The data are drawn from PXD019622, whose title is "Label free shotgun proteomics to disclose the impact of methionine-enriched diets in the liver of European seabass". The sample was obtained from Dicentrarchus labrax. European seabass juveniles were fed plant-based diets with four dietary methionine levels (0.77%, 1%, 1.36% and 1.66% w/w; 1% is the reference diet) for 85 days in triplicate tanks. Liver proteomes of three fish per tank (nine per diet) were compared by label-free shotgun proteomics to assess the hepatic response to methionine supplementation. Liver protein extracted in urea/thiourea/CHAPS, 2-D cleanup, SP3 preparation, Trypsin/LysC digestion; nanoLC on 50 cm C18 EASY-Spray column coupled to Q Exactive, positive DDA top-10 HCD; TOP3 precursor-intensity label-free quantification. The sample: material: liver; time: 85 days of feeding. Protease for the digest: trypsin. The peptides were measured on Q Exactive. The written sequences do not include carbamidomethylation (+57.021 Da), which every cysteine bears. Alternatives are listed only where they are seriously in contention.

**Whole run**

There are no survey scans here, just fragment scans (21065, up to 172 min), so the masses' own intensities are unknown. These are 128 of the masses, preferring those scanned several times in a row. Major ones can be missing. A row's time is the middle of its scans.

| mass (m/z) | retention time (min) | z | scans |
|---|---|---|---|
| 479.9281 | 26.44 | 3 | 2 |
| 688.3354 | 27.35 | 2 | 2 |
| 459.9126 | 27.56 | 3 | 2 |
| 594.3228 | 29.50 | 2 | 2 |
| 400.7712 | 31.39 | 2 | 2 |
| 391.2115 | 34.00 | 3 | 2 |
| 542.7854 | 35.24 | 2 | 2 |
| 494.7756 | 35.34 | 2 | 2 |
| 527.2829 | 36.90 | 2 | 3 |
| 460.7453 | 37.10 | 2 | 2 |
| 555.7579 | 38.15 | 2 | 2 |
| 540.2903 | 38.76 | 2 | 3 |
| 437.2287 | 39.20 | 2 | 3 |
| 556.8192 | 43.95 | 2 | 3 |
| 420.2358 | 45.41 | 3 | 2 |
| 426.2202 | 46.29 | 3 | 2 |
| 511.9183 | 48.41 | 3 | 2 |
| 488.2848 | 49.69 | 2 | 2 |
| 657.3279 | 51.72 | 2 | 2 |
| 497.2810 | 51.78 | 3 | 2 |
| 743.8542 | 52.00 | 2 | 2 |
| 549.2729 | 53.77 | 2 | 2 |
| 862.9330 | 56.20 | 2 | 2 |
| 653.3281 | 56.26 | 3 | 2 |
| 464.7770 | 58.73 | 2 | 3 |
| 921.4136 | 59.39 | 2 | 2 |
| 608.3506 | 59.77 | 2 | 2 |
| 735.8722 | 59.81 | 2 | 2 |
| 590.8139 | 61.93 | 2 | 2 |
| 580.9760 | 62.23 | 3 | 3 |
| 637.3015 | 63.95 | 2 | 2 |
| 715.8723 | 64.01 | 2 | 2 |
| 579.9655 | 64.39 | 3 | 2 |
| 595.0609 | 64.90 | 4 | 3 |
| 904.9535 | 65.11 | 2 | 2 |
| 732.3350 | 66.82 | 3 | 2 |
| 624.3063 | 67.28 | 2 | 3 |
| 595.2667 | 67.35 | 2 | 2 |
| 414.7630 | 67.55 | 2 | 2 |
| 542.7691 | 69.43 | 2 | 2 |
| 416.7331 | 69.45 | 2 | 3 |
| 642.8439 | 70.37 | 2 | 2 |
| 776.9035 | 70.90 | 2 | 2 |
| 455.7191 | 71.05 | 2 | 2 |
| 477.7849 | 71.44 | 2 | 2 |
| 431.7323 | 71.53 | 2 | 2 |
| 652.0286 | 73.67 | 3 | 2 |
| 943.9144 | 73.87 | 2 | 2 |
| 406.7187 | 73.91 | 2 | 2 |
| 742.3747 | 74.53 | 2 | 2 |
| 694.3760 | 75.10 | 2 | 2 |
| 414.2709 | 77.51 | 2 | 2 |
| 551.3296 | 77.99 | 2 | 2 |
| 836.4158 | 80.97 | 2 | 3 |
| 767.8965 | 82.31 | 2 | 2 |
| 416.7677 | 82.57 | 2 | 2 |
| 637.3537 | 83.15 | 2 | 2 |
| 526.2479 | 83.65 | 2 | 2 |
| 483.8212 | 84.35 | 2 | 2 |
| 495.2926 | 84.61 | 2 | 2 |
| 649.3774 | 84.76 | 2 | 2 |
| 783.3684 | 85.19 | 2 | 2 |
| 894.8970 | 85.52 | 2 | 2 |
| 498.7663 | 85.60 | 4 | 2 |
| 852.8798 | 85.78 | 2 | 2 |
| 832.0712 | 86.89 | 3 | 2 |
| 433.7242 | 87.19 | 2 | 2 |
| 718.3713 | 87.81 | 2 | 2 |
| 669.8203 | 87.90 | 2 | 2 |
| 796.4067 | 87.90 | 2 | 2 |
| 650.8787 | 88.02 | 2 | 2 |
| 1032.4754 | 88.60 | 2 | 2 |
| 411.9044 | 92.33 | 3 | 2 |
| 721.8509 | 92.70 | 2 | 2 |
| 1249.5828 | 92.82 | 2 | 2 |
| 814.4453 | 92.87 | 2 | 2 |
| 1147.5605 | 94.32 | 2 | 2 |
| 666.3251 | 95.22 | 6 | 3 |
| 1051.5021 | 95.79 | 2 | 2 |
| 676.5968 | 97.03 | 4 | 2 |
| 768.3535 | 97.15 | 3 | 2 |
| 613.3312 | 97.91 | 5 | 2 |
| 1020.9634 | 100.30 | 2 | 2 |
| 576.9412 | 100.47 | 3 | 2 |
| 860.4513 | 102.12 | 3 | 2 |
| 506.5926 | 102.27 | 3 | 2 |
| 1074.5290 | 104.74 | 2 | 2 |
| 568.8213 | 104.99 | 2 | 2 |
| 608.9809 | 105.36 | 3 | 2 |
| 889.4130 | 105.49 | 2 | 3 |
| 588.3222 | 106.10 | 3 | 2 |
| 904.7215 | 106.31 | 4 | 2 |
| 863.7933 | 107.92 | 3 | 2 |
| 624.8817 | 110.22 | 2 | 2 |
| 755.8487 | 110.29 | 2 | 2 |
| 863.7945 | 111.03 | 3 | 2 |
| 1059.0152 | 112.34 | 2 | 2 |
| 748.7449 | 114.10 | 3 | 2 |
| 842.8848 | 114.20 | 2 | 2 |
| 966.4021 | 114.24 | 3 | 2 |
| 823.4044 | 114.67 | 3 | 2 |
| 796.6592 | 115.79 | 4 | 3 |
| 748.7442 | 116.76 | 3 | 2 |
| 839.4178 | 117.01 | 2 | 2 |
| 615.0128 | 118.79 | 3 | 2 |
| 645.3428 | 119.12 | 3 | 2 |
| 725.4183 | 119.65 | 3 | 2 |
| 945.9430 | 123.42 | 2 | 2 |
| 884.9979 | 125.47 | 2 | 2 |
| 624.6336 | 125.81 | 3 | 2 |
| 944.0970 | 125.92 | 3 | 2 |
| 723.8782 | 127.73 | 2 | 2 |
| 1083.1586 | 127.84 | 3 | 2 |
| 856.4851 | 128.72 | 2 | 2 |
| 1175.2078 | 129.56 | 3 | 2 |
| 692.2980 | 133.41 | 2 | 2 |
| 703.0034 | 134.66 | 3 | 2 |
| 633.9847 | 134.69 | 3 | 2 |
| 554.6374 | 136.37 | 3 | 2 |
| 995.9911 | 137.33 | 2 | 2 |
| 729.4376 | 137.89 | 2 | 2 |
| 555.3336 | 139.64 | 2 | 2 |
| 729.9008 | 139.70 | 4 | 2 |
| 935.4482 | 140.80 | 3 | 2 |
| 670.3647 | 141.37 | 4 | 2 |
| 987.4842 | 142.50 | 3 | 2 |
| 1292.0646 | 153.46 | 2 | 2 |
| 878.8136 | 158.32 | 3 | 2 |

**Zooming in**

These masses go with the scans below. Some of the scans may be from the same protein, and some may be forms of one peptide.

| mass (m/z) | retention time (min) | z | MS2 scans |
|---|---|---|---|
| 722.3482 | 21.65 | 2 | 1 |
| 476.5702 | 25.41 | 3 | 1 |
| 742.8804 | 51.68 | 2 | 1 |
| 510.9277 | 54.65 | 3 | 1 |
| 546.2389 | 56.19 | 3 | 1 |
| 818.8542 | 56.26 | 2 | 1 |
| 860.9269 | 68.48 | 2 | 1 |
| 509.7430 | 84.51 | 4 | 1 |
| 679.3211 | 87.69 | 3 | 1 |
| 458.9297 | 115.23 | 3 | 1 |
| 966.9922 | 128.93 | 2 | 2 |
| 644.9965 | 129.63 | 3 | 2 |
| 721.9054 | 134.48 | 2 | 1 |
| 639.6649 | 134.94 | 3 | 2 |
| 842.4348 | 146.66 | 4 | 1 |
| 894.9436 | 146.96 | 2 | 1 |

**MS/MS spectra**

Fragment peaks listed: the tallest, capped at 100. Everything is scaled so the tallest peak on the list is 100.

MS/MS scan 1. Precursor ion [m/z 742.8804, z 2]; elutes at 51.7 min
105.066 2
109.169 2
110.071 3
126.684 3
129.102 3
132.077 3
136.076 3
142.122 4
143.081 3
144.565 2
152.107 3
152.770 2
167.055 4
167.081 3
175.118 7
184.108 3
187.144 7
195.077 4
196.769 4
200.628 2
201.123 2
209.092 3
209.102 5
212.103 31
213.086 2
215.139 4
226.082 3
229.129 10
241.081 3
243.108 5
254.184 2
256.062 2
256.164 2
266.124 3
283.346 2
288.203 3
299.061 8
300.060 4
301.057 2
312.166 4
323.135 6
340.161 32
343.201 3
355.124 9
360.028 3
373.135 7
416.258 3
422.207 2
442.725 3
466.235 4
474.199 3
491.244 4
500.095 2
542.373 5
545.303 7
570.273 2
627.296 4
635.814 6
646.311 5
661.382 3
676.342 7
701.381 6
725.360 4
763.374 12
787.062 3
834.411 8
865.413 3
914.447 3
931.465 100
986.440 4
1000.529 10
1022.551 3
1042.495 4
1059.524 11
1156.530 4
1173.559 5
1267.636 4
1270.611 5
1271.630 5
Ranking:
1) LTPNQPASMEQLR, 99%
Peak labels: 175.118 -> y1 | 288.203 -> y2 | 416.258 -> y3 | 545.303 -> y4 | 676.342 -> y5 | 763.374 -> y6 | 834.411 -> y7 | 931.465 -> y8 | 466.235 -> y8++ | 1059.524 -> y9 | 1173.559 -> y10 | 1270.611 -> y11 | 635.814 -> y11++ | 215.139 -> b2 | 1042.495 -> y9-NH3 | 1156.530 -> y10-NH3 | 627.296 -> y11-NH3++ | 187.144 -> a2 | 184.108 -> PN-CO internal | 212.103 -> PN internal | 243.108 -> NQ internal | 340.161 -> PNQ internal

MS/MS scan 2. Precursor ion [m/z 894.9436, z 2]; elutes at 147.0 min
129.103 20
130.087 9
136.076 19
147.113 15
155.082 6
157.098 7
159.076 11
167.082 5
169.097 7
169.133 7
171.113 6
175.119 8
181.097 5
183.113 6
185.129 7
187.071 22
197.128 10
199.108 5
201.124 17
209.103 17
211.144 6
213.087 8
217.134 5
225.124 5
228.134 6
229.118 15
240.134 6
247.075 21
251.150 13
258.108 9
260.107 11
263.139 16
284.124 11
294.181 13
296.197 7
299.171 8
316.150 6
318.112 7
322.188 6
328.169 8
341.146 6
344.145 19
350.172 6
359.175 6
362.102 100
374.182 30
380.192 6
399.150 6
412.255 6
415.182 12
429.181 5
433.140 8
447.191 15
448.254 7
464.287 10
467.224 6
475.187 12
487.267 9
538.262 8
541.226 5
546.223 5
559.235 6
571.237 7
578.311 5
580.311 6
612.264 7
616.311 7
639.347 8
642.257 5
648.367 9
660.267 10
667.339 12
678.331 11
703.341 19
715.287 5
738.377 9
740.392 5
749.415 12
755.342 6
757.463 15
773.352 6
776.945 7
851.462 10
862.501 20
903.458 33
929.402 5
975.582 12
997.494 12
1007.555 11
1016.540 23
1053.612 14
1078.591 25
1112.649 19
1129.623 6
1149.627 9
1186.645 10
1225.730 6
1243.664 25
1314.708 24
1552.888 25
Ranking:
1) MDDLAGGLISLSELHAF, 99%
Peak labels: 374.182 -> y3 | 487.267 -> y4 | 616.311 -> y5 | 703.341 -> y6 | 903.458 -> y8 | 1016.540 -> y9 | 1129.623 -> y10 | 1186.645 -> y11 | 1243.664 -> y12 | 1314.708 -> y13 | 247.075 -> b2 | 362.102 -> b3 | 475.187 -> b4 | 546.223 -> b5 | 660.267 -> b7 | 773.352 -> b8 | 642.257 -> b7-H2O | 755.342 -> b8-H2O | 447.191 -> a4 | 228.134 -> GGL internal | 299.171 -> LAGG internal | 322.188 -> LHA internal | 344.145 -> DDL internal | 380.192 -> ELH internal | 415.182 -> DDLA internal | 467.224 -> SELH internal

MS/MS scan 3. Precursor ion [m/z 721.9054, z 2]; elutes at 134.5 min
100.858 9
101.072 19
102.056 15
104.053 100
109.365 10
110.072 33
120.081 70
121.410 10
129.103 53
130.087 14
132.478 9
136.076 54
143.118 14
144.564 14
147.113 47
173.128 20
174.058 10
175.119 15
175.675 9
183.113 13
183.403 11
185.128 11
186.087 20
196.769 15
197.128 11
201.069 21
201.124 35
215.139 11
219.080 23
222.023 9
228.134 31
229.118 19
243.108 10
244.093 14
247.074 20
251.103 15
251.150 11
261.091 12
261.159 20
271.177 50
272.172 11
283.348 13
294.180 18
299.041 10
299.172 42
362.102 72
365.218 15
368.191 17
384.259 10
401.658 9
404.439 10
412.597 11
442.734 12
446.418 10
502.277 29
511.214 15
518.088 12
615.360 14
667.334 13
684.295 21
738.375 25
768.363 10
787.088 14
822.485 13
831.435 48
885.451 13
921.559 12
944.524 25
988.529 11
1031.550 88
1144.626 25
Ranking:
1) AGGLISLSELHAFK, 99%
Peak labels: 147.113 -> y1 | 294.180 -> y2 | 365.218 -> y3 | 502.277 -> y4 | 615.360 -> y5 | 831.435 -> y7 | 944.524 -> y8 | 1031.550 -> y9 | 1144.626 -> y10 | 186.087 -> b3 | 299.172 -> b4 | 129.103 -> y1-H2O | 130.087 -> y1-NH3 | 101.072 -> a2 | 271.177 -> a4 | 228.134 -> GGL internal | 102.056 -> imm. E | 110.072 -> imm. H | 120.081 -> imm. F

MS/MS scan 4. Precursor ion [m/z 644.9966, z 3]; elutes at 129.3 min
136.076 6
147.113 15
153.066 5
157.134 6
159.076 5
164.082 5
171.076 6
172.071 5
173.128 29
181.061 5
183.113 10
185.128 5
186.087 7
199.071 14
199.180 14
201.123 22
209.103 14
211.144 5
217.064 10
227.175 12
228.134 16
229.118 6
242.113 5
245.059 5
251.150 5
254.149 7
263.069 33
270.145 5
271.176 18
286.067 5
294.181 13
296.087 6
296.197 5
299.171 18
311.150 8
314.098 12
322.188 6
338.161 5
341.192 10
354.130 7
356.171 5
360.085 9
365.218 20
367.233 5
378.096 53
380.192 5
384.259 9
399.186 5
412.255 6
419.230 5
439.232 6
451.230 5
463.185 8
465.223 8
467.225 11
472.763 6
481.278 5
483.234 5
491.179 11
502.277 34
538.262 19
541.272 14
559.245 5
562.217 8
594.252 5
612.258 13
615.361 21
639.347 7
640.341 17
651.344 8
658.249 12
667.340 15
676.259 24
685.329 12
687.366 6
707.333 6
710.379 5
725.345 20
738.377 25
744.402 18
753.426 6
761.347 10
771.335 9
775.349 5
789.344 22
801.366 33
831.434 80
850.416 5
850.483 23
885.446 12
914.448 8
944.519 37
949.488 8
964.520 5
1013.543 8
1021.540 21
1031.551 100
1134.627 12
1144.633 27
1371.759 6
Relative to scan 3, the neutral mass is about 490.17 Da heavier. The peaks in common include scan 3's y2, y3, y4, y5, y7, y8, y9 and y10. Moved by the same mass: that scan's b3 to 676.259 (b7 here), b4 to 789.344 (b8 here).
Ranking:
1) M[Oxidation]DDLAGGLISLSELHAFK, 99%
Peak labels: 147.113 -> y1 | 294.181 -> y2 | 365.218 -> y3 | 183.113 -> y3++ | 502.277 -> y4 | 615.361 -> y5 | 744.402 -> y6 | 831.434 -> y7 | 944.519 -> y8 | 472.763 -> y8++ | 1031.551 -> y9 | 1144.633 -> y10 | 1371.759 -> y13 | 263.069 -> b2 | 378.096 -> b3 | 491.179 -> b4 | 562.217 -> b5 | 676.259 -> b7 | 789.344 -> b8 | 1013.543 -> y9-H2O | 199.071 -> b2-CH4SO | 245.059 -> b2-H2O | 314.098 -> b3-CH4SO | 360.085 -> b3-H2O | 612.258 -> b7-CH4SO | 658.249 -> b7-H2O | 725.345 -> b8-CH4SO | 771.335 -> b8-H2O | 463.185 -> a4 | 761.347 -> a8 | 157.134 -> LA-CO internal | 173.128 -> IS-CO internal | 185.128 -> LA internal | 186.087 -> AGG internal | 199.180 -> LI-CO internal | 201.123 -> IS internal | 209.103 -> HA internal | 227.175 -> LI internal | 228.134 -> GGL internal | 229.118 -> DL internal | 251.150 -> LH internal | 299.171 -> LAGG internal | 322.188 -> LHA internal | 356.171 -> HAF internal | 380.192 -> ELH internal | 451.230 -> ELHA internal | 467.225 -> SELH internal

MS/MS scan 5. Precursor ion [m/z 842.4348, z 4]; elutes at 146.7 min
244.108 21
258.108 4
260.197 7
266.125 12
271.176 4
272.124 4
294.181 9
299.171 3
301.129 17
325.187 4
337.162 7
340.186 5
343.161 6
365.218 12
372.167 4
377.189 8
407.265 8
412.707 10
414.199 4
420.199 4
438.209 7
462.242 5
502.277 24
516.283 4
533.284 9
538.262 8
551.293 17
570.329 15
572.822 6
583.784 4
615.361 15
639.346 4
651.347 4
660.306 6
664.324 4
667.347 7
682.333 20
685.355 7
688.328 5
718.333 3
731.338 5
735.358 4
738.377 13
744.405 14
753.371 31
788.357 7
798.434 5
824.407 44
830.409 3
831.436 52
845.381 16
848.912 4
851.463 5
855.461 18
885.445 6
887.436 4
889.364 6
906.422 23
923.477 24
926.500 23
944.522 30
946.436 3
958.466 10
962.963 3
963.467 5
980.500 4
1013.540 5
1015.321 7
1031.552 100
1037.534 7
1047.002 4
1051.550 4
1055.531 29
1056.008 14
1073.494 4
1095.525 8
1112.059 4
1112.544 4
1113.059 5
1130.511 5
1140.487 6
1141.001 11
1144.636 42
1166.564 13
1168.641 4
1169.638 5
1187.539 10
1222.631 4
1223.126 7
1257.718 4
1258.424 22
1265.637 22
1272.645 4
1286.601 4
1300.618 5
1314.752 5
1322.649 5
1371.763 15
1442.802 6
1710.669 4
Compared with scan 3, the neutral mass is about 1923.91 Da heavier. Recurring here: that scan's y2, y3, y4, y5, y7, y8, y9 and y10.
Ranking:
1) AHGATIMAAVGDAVGKMDDLAGGLISLSELHAFK, 99%
Peak labels: 294.181 -> y2 | 365.218 -> y3 | 502.277 -> y4 | 615.361 -> y5 | 744.405 -> y6 | 831.436 -> y7 | 944.522 -> y8 | 1031.552 -> y9 | 516.283 -> y9++ | 1144.636 -> y10 | 572.822 -> y10++ | 1257.718 -> y11 | 1314.752 -> y12 | 1371.763 -> y13 | 1442.802 -> y14 | 1051.550 -> y20++ | 1222.631 -> y24++ | 266.125 -> b3 | 337.162 -> b4 | 438.209 -> b5 | 551.293 -> b6 | 682.333 -> b7 | 753.371 -> b8 | 377.189 -> b8++ | 824.407 -> b9 | 412.707 -> b9++ | 923.477 -> b10 | 462.242 -> b10++ | 980.500 -> b11 | 1095.525 -> b12 | 1166.564 -> b13 | 583.784 -> b13++ | 1265.637 -> b14 | 1322.649 -> b15 | 848.912 -> b18++ | 906.422 -> b19++ | 962.963 -> b20++ | 1013.540 -> y9-H2O | 420.199 -> b5-H2O | 533.284 -> b6-H2O | 664.324 -> b7-H2O | 735.358 -> b8-H2O | 1047.002 -> b23-NH3++ | 272.124 -> VGD internal | 299.171 -> AAVG internal | 343.161 -> AVGD internal | 963.467 -> b20++ isotope | 1223.126 -> y24++ isotope

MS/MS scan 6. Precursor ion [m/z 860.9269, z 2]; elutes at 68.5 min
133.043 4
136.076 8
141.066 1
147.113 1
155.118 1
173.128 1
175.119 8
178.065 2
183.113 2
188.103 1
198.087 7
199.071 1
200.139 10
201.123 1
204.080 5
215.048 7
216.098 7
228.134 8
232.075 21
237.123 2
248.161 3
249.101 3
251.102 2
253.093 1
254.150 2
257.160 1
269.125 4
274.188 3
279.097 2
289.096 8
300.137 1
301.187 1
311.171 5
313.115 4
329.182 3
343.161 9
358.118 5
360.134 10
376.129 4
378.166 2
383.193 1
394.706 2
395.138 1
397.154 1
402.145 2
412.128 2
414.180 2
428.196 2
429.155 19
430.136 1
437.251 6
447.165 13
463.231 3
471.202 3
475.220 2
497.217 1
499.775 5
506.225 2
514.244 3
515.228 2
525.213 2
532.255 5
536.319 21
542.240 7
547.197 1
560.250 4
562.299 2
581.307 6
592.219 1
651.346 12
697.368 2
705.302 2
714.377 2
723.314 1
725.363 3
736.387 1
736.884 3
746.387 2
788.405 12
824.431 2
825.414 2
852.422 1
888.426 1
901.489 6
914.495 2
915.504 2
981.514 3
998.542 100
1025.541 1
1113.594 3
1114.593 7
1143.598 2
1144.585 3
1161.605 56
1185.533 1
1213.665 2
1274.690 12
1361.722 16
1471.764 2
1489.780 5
Ranking:
1) ACQSIYPLHDVYVR, 99%
Peak labels: 175.119 -> y1 | 274.188 -> y2 | 437.251 -> y3 | 536.319 -> y4 | 651.346 -> y5 | 788.405 -> y6 | 901.489 -> y7 | 998.542 -> y8 | 499.775 -> y8++ | 1161.605 -> y9 | 581.307 -> y9++ | 1274.690 -> y10 | 1361.722 -> y11 | 1489.780 -> y12 | 825.414 -> y13++ | 232.075 -> b2 | 360.134 -> b3 | 447.165 -> b4 | 560.250 -> b5 | 723.314 -> b6 | 1185.533 -> b10 | 257.160 -> y2-NH3 | 981.514 -> y8-NH3 | 1143.598 -> y9-H2O | 1144.585 -> y9-NH3 | 1471.764 -> y12-H2O | 736.387 -> y12-H2O++ | 736.884 -> y12-NH3++ | 429.155 -> b4-H2O | 430.136 -> b4-NH3 | 542.240 -> b5-H2O | 705.302 -> b6-H2O | 204.080 -> a2 | 532.255 -> a5 | 852.422 -> parent-NH3++ | 173.128 -> SI-CO internal | 183.113 -> SI-H2O internal | 188.103 -> QS-CO internal | 198.087 -> QS-H2O internal | 201.123 -> SI internal | 216.098 -> QS internal | 253.093 -> HD internal | 289.096 -> CQ internal | 311.171 -> QSI-H2O internal | 329.182 -> QSI internal | 358.118 -> CQS-H2O internal | 376.129 -> CQS internal | 378.166 -> DVY internal | 463.231 -> PLHD internal | 515.228 -> HDVY internal | 562.299 -> PLHDV internal | 725.363 -> PLHDVY internal | 133.043 -> imm. C(cam) | 136.076 -> imm. Y

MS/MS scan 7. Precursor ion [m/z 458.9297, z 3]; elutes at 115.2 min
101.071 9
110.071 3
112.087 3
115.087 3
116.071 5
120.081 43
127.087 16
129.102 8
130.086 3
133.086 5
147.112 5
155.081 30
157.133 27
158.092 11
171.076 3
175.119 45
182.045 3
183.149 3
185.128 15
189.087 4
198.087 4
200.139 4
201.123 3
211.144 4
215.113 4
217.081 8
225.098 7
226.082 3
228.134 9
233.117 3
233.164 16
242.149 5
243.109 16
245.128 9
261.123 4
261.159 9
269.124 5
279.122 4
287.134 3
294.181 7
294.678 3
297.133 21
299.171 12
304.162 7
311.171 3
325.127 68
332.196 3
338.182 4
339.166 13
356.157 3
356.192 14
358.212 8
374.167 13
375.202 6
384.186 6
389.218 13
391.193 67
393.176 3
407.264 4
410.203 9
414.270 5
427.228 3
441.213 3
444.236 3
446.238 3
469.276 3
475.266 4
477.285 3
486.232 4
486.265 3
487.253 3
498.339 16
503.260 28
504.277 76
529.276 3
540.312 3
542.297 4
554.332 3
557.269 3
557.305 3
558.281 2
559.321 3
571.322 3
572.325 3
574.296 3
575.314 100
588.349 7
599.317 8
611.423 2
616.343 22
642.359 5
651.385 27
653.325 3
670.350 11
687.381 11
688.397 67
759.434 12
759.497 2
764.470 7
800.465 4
Ranking:
1) FLQNLALALSER, 99%
Peak labels: 175.119 -> y1 | 304.162 -> y2 | 391.193 -> y3 | 504.277 -> y4 | 575.314 -> y5 | 688.397 -> y6 | 759.434 -> y7 | 261.159 -> b2 | 389.218 -> b3 | 503.260 -> b4 | 616.343 -> b5 | 687.381 -> b6 | 800.465 -> b7 | 158.092 -> y1-NH3 | 287.134 -> y2-NH3 | 374.167 -> y3-NH3 | 486.265 -> y4-H2O | 487.253 -> y4-NH3 | 557.305 -> y5-H2O | 558.281 -> y5-NH3 | 486.232 -> b4-NH3 | 599.317 -> b5-NH3 | 670.350 -> b6-NH3 | 233.164 -> a2 | 475.266 -> a4 | 588.349 -> a5 | 157.133 -> LA-CO internal | 185.128 -> LA internal | 189.087 -> SE-CO internal | 200.139 -> NL-CO internal | 201.123 -> LS internal | 215.113 -> QN-CO internal | 217.081 -> SE internal | 228.134 -> NL internal | 242.149 -> LQ internal | 243.109 -> QN internal | 299.171 -> NLA internal | 356.192 -> LQN internal | 427.228 -> QNLA internal | 469.276 -> LQNL internal | 101.071 -> imm. Q | 112.087 -> imm. R-NH3 | 120.081 -> imm. F

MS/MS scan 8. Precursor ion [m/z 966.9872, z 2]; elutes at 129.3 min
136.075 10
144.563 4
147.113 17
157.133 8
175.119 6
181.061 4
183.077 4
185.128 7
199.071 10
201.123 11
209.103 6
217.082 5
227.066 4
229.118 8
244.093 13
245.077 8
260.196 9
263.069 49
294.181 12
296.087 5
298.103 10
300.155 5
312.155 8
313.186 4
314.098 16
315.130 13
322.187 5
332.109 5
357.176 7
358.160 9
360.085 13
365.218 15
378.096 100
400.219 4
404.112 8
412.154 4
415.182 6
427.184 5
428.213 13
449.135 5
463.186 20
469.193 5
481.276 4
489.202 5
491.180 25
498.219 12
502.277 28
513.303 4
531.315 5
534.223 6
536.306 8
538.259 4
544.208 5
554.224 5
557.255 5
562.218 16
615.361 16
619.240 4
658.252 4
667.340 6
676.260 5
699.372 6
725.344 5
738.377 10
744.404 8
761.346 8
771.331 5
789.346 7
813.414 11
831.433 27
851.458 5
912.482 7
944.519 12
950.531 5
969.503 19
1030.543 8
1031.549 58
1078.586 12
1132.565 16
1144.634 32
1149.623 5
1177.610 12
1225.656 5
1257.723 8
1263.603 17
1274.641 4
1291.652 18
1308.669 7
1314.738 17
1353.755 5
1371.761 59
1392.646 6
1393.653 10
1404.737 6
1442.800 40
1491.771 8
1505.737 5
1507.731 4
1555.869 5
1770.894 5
The same neutral mass as scan 4, in a different charge state and at about the same time. Shared peaks include scan 4's y4, y5, y6, y7, y8, y9, y10 and y13.
Ranking:
1) M[Oxidation]DDLAGGLISLSELHAFK, 99%
Peak labels: 147.113 -> y1 | 294.181 -> y2 | 365.218 -> y3 | 502.277 -> y4 | 615.361 -> y5 | 744.404 -> y6 | 831.433 -> y7 | 944.519 -> y8 | 1031.549 -> y9 | 1144.634 -> y10 | 1257.723 -> y11 | 1314.738 -> y12 | 1371.761 -> y13 | 1442.800 -> y14 | 1555.869 -> y15 | 263.069 -> b2 | 378.096 -> b3 | 491.180 -> b4 | 562.218 -> b5 | 619.240 -> b6 | 676.260 -> b7 | 789.346 -> b8 | 1353.755 -> y13-H2O | 199.071 -> b2-CH4SO | 314.098 -> b3-CH4SO | 360.085 -> b3-H2O | 427.184 -> b4-CH4SO | 498.219 -> b5-CH4SO | 544.208 -> b5-H2O | 658.252 -> b7-H2O | 725.344 -> b8-CH4SO | 771.331 -> b8-H2O | 463.186 -> a4 | 534.223 -> a5 | 761.346 -> a8 | 157.133 -> LA-CO internal | 185.128 -> LA internal | 201.123 -> IS internal | 209.103 -> HA internal | 217.082 -> SE internal | 229.118 -> DL internal | 300.155 -> DLA internal | 322.187 -> LHA internal | 357.176 -> DLAG internal | 415.182 -> DDLA internal

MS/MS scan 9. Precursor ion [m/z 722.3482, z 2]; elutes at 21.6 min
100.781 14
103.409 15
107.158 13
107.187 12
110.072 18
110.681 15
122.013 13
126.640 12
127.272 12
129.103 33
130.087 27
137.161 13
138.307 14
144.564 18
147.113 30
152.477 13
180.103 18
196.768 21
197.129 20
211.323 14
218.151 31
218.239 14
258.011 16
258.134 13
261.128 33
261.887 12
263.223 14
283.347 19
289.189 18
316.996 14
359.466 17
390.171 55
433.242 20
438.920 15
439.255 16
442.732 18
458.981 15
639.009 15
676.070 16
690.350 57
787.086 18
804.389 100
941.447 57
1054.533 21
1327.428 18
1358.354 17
Ranking:
1) LM[Oxidation]ELHGEGGAGSAAK, 99%
Peak labels: 147.113 -> y1 | 218.151 -> y2 | 289.189 -> y3 | 433.242 -> y5 | 804.389 -> y10 | 941.447 -> y11 | 1054.533 -> y12 | 261.128 -> b2 | 390.171 -> b3 | 129.103 -> y1-H2O | 130.087 -> y1-NH3 | 197.129 -> b2-CH4SO | 439.255 -> b4-CH4SO | 690.350 -> parent-CH4SO++ | 110.072 -> imm. H

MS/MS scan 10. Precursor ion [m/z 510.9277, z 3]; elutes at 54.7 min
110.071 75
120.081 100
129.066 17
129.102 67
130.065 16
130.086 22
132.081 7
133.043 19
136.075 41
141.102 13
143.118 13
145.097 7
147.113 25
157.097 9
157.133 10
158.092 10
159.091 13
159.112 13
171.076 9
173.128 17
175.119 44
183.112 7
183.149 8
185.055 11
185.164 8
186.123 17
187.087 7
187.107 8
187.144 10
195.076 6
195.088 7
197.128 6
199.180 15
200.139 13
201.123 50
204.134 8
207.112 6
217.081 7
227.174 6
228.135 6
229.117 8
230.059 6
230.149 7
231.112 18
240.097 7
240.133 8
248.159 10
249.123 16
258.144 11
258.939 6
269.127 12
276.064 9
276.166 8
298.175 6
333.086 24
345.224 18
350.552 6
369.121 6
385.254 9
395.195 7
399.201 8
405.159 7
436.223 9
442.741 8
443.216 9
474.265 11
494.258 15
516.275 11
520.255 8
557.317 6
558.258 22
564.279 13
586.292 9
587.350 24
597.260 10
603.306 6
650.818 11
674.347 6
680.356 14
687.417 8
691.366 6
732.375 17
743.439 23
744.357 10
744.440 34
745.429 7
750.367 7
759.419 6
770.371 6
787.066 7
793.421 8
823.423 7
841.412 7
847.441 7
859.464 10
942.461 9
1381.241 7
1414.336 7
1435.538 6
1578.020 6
Ranking: unidentified

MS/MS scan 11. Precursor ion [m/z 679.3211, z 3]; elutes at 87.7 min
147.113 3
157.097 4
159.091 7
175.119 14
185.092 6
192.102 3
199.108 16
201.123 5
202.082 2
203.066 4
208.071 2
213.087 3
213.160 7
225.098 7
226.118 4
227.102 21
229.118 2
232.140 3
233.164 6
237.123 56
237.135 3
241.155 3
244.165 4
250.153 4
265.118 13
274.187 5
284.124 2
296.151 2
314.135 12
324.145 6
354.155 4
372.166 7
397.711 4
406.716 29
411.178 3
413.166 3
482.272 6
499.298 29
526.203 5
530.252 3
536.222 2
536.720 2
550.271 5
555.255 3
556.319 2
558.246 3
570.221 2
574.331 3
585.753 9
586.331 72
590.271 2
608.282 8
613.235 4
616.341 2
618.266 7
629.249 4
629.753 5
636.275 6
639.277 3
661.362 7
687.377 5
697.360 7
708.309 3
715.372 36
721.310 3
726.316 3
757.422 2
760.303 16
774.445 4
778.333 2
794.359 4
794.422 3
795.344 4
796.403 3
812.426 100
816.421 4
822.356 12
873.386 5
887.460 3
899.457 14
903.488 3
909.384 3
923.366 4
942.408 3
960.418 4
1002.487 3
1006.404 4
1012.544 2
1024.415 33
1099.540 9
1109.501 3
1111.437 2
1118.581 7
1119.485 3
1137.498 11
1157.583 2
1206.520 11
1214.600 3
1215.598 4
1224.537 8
Ranking:
1) TYFSHWSDLSPESPQVR, 99%
Peak labels: 175.119 -> y1 | 274.187 -> y2 | 499.298 -> y4 | 250.153 -> y4++ | 586.331 -> y5 | 715.372 -> y6 | 812.426 -> y7 | 406.716 -> y7++ | 899.457 -> y8 | 1012.544 -> y9 | 1214.600 -> y11 | 265.118 -> b2 | 636.275 -> b5 | 822.356 -> b6 | 909.384 -> b7 | 1024.415 -> b8 | 1137.498 -> b9 | 1224.537 -> b10 | 482.272 -> y4-NH3 | 697.360 -> y6-H2O | 794.422 -> y7-H2O | 397.711 -> y7-H2O++ | 618.266 -> b5-H2O | 1006.404 -> b8-H2O | 1119.485 -> b9-H2O | 1206.520 -> b10-H2O | 237.123 -> a2 | 608.282 -> a5 | 794.359 -> a6 | 1109.501 -> a9 | 157.097 -> SP-CO internal | 185.092 -> SP internal | 199.108 -> PE-CO internal | 201.123 -> LS internal | 203.066 -> SD internal | 225.098 -> SH internal | 226.118 -> PQ internal | 227.102 -> PE internal | 229.118 -> DL internal | 296.151 -> HW-CO internal | 314.135 -> SPE internal | 324.145 -> HW internal | 354.155 -> FSH-H2O internal | 372.166 -> FSH internal | 411.178 -> SHW internal | 526.203 -> HWSD internal | 558.246 -> FSHW internal | 159.091 -> imm. W | 1215.598 -> y11 isotope

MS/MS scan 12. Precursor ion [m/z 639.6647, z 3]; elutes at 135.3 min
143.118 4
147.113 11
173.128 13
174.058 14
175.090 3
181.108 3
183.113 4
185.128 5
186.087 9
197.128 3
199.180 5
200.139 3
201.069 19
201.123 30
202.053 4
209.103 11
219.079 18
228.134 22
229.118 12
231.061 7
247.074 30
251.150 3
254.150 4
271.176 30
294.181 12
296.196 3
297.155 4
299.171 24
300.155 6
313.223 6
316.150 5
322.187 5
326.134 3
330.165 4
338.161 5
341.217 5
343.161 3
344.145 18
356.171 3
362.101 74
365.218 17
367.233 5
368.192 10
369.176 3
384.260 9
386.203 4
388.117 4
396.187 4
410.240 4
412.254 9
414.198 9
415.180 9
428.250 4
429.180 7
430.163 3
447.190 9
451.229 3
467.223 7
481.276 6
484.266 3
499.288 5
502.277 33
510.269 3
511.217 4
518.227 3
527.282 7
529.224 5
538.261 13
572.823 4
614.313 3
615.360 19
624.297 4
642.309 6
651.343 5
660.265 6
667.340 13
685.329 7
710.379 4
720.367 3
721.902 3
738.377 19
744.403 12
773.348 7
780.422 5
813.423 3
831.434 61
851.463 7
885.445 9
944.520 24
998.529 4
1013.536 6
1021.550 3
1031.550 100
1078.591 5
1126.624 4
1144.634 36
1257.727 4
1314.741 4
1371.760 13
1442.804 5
Compared with scan 8, the neutral mass is about 15.99 Da lighter. Recurring here: scan 8's y7, y8, y9, y10, y11, y12, y13 and y14. Moved by the same mass: that scan's b2 to 247.074, b3 to 362.101, b7 to 660.265, b8 to 773.348.
Ranking:
1) MDDLAGGLISLSELHAFK, 99%
Peak labels: 147.113 -> y1 | 294.181 -> y2 | 365.218 -> y3 | 183.113 -> y3++ | 502.277 -> y4 | 615.360 -> y5 | 744.403 -> y6 | 831.434 -> y7 | 944.520 -> y8 | 1031.550 -> y9 | 1144.634 -> y10 | 572.823 -> y10++ | 1257.727 -> y11 | 1314.741 -> y12 | 1371.760 -> y13 | 1442.804 -> y14 | 721.902 -> y14++ | 247.074 -> b2 | 362.101 -> b3 | 660.265 -> b7 | 773.348 -> b8 | 484.266 -> y4-H2O | 813.423 -> y7-H2O | 1013.536 -> y9-H2O | 1126.624 -> y10-H2O | 219.079 -> a2 | 173.128 -> IS-CO internal | 181.108 -> HA-CO internal | 185.128 -> LA internal | 186.087 -> AGG internal | 201.123 -> IS internal | 209.103 -> HA internal | 228.134 -> GGL internal | 229.118 -> DL internal | 231.061 -> DD internal | 251.150 -> LH internal | 299.171 -> LAGG internal | 300.155 -> DLA internal | 322.187 -> LHA internal | 330.165 -> LSE internal | 341.217 -> GGLI internal | 344.145 -> DDL internal | 356.171 -> HAF internal | 415.180 -> DDLA internal | 451.229 -> ELHA internal | 467.223 -> SELH internal

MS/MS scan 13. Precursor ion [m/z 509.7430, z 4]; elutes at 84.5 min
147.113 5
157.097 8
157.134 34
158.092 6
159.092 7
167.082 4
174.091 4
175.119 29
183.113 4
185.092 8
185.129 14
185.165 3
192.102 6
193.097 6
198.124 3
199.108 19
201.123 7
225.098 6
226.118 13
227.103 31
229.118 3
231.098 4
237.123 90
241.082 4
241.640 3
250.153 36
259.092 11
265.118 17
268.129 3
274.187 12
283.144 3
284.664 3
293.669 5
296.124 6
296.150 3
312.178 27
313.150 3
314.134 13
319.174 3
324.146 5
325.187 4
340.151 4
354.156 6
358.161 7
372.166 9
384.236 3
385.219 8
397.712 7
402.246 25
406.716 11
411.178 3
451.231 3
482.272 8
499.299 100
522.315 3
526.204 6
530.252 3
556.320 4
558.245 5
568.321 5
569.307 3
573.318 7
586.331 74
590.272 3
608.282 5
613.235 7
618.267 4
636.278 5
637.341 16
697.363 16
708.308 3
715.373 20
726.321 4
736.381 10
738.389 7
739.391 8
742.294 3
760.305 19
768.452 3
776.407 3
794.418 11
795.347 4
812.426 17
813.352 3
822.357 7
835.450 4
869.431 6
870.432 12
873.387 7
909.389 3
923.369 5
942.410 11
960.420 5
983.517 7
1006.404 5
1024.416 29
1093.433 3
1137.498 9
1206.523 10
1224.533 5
Same neutral mass as scan 11, in a different charge state, but 3 min earlier. The peaks in common include that scan's y1, y2, y4, y4++, y5, y6, y7 and y7++.
Ranking:
1) TYFSHWSDLSPESPQVR, 99%
Peak labels: 175.119 -> y1 | 274.187 -> y2 | 402.246 -> y3 | 499.299 -> y4 | 250.153 -> y4++ | 586.331 -> y5 | 293.669 -> y5++ | 715.373 -> y6 | 812.426 -> y7 | 406.716 -> y7++ | 265.118 -> b2 | 636.278 -> b5 | 822.357 -> b6 | 909.389 -> b7 | 1024.416 -> b8 | 1137.498 -> b9 | 1224.533 -> b10 | 158.092 -> y1-NH3 | 384.236 -> y3-H2O | 385.219 -> y3-NH3 | 482.272 -> y4-NH3 | 241.640 -> y4-NH3++ | 568.321 -> y5-H2O | 569.307 -> y5-NH3 | 284.664 -> y5-H2O++ | 697.363 -> y6-H2O | 794.418 -> y7-H2O | 397.712 -> y7-H2O++ | 618.267 -> b5-H2O | 1006.404 -> b8-H2O | 1206.523 -> b10-H2O | 237.123 -> a2 | 608.282 -> a5 | 157.097 -> SP-CO internal | 167.082 -> SP-H2O internal | 183.113 -> LS-H2O internal | 185.092 -> SP internal | 198.124 -> PQ-CO internal | 199.108 -> PE-CO internal | 201.123 -> LS internal | 225.098 -> SH internal | 226.118 -> PQ internal | 227.103 -> PE internal | 229.118 -> DL internal | 296.124 -> SPE-H2O internal | 296.150 -> HW-CO internal | 313.150 -> SPQ internal | 314.134 -> SPE internal | 324.146 -> HW internal | 325.187 -> PQV internal | 354.156 -> FSH-H2O internal | 372.166 -> FSH internal | 411.178 -> SHW internal | 526.204 -> HWSD internal | 558.245 -> FSHW internal | 159.092 -> imm. W

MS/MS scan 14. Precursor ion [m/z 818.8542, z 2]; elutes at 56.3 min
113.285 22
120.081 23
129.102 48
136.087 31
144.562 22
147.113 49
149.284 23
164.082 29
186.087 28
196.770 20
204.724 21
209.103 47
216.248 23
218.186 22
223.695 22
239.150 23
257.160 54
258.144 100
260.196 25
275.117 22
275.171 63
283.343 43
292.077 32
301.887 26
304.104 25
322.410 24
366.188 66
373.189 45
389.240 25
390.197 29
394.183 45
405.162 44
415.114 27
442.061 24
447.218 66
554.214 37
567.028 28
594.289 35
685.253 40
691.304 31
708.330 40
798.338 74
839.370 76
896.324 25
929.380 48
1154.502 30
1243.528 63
Ranking:
1) ANAHCMLMNFGDQK, 99%
Peak labels: 147.113 -> y1 | 275.171 -> y2 | 390.197 -> y3 | 447.218 -> y4 | 594.289 -> y5 | 708.330 -> y6 | 839.370 -> y7 | 1243.528 -> y10 | 186.087 -> b2 | 394.183 -> b4 | 554.214 -> b5 | 685.253 -> b6 | 798.338 -> b7 | 929.380 -> b8 | 129.102 -> y1-H2O | 257.160 -> y2-H2O | 258.144 -> y2-NH3 | 691.304 -> y6-NH3 | 366.188 -> a4 | 209.103 -> AH internal | 292.077 -> CM internal | 405.162 -> CML internal | 120.081 -> imm. F

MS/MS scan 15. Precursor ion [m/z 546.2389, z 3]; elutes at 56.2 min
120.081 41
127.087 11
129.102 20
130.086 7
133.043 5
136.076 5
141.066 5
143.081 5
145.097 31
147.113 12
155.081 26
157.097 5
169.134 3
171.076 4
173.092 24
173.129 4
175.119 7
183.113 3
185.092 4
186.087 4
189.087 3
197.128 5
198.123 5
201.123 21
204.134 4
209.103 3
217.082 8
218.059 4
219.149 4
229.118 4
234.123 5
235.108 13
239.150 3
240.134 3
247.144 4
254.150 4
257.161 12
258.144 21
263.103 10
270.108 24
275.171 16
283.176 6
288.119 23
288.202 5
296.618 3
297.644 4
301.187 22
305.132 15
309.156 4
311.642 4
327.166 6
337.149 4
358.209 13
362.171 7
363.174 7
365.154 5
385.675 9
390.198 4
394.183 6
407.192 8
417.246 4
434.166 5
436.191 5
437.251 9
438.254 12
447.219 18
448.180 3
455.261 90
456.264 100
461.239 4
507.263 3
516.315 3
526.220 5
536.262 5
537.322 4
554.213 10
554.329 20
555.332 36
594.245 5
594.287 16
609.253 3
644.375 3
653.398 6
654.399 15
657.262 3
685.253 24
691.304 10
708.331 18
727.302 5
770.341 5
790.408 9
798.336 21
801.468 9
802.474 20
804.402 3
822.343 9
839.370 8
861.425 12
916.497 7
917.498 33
The same neutral mass as scan 14, at another charge and at about the same time. Shared peaks include scan 14's b7, y1, y2, y3, y4, y5, y6 and y7.
Ranking:
1) ANAHCMLMNFGDQK, 99%
Peak labels: 147.113 -> y1 | 275.171 -> y2 | 390.198 -> y3 | 447.219 -> y4 | 594.287 -> y5 | 297.644 -> y5++ | 708.331 -> y6 | 839.370 -> y7 | 186.087 -> b2 | 394.183 -> b4 | 554.213 -> b5 | 685.253 -> b6 | 798.336 -> b7 | 129.102 -> y1-H2O | 130.086 -> y1-NH3 | 257.161 -> y2-H2O | 258.144 -> y2-NH3 | 691.304 -> y6-NH3 | 822.343 -> y7-NH3 | 526.220 -> a5 | 657.262 -> a6 | 770.341 -> a7 | 434.166 -> NFGD internal | 448.180 -> FGDQ internal | 120.081 -> imm. F | 133.043 -> imm. C(cam)

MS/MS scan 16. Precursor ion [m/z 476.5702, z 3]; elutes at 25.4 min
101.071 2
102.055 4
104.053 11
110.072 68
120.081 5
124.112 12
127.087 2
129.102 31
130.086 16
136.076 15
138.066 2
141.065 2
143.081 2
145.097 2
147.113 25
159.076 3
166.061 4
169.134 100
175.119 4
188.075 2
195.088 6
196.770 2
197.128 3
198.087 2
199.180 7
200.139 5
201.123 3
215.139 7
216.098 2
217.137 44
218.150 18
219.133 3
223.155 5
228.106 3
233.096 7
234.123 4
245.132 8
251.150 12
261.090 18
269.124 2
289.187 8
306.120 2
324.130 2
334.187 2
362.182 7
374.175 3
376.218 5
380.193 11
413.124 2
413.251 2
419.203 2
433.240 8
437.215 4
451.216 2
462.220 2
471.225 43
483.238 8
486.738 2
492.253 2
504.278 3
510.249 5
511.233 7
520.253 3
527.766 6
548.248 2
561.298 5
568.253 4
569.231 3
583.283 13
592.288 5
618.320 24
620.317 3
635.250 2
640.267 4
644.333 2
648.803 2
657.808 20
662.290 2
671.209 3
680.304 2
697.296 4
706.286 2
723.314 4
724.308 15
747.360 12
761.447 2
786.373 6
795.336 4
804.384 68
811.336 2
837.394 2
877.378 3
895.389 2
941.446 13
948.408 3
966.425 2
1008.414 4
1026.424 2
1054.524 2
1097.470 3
Relative to scan 9, the neutral mass is about 15.99 Da lighter. The peaks in common include scan 9's y1, y2, y3, y5, y10, y11 and y12. Moved by the same mass: that scan's b2 to 245.132, b3 to 374.175.
Ranking:
1) LMELHGEGGAGSAAK, 99%
Peak labels: 147.113 -> y1 | 218.150 -> y2 | 289.187 -> y3 | 145.097 -> y3++ | 376.218 -> y4 | 433.240 -> y5 | 504.278 -> y6 | 561.298 -> y7 | 618.320 -> y8 | 747.360 -> y9 | 804.384 -> y10 | 941.446 -> y11 | 471.225 -> y11++ | 1054.524 -> y12 | 527.766 -> y12++ | 592.288 -> y13++ | 657.808 -> y14++ | 245.132 -> b2 | 374.175 -> b3 | 129.102 -> y1-H2O | 130.086 -> y1-NH3 | 200.139 -> y2-H2O | 201.123 -> y2-NH3 | 786.373 -> y10-H2O | 462.220 -> y11-H2O++ | 583.283 -> y13-H2O++ | 648.803 -> y14-H2O++ | 217.137 -> a2 | 141.065 -> SA-H2O internal | 143.081 -> AA internal | 159.076 -> SA internal | 195.088 -> HG internal | 198.087 -> AGS-H2O internal | 216.098 -> AGS internal | 223.155 -> LH-CO internal | 233.096 -> ME-CO internal | 251.150 -> LH internal | 261.090 -> ME internal | 306.120 -> HGE-H2O internal | 324.130 -> HGE internal | 362.182 -> ELH-H2O internal | 380.193 -> ELH internal | 437.215 -> ELHG internal | 511.233 -> MELH internal | 102.055 -> imm. E | 104.053 -> imm. M | 110.072 -> imm. H

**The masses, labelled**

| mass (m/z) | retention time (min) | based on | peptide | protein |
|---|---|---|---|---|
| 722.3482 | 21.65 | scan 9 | LM[Oxidation]ELHGEGGAGSAAK | RPS3A |
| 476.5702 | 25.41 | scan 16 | LMELHGEGGAGSAAK | RPS3A |
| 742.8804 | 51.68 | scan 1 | LTPNQPASMEQLR | ADI1 |
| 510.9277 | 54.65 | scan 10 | unlabelled | - |
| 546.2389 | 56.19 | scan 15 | ANAHCMLMNFGDQK | CLB |
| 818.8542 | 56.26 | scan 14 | ANAHCMLMNFGDQK | CLB |
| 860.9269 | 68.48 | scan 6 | ACQSIYPLHDVYVR | RPS3A |
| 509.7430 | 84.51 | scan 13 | TYFSHWSDLSPESPQVR | Globin domain-containing protein (A0A8P4KR17) |
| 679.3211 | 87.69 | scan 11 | TYFSHWSDLSPESPQVR | Globin domain-containing protein (A0A8P4KR17) |
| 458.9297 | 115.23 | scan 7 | FLQNLALALSER | Globin domain-containing protein (A0A8P4KR17) |
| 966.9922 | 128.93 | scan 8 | M[Oxidation]DDLAGGLISLSELHAFK | Globin domain-containing protein (A0A8P4KR17) |
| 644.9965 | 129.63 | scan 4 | M[Oxidation]DDLAGGLISLSELHAFK | Globin domain-containing protein (A0A8P4KR17) |
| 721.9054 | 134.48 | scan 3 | AGGLISLSELHAFK | Globin domain-containing protein (A0A8P4KR17) |
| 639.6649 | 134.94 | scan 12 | MDDLAGGLISLSELHAFK | Globin domain-containing protein (A0A8P4KR17) |
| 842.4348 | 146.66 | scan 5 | AHGATIMAAVGDAVGKMDDLAGGLISLSELHAFK | Globin domain-containing protein (A0A8P4KR17) |
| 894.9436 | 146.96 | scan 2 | MDDLAGGLISLSELHAF | Globin domain-containing protein (A0A8P4KR17) |

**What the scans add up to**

- Scans 2, 3, 4, 5, 7, 8, 11, 12 and 13: 6 peptides of Globin domain-containing protein (LOC127357144, A0A8P4KR17). These scans cover residues 56-106 and 144-155 of its 157 residues.
- Scans 6, 9 and 16: 2 peptides of Small ribosomal subunit protein eS1 (RPS3A, A0A8C4I3I6). These scans cover residues 200-213 and 228-242 of its 266 residues.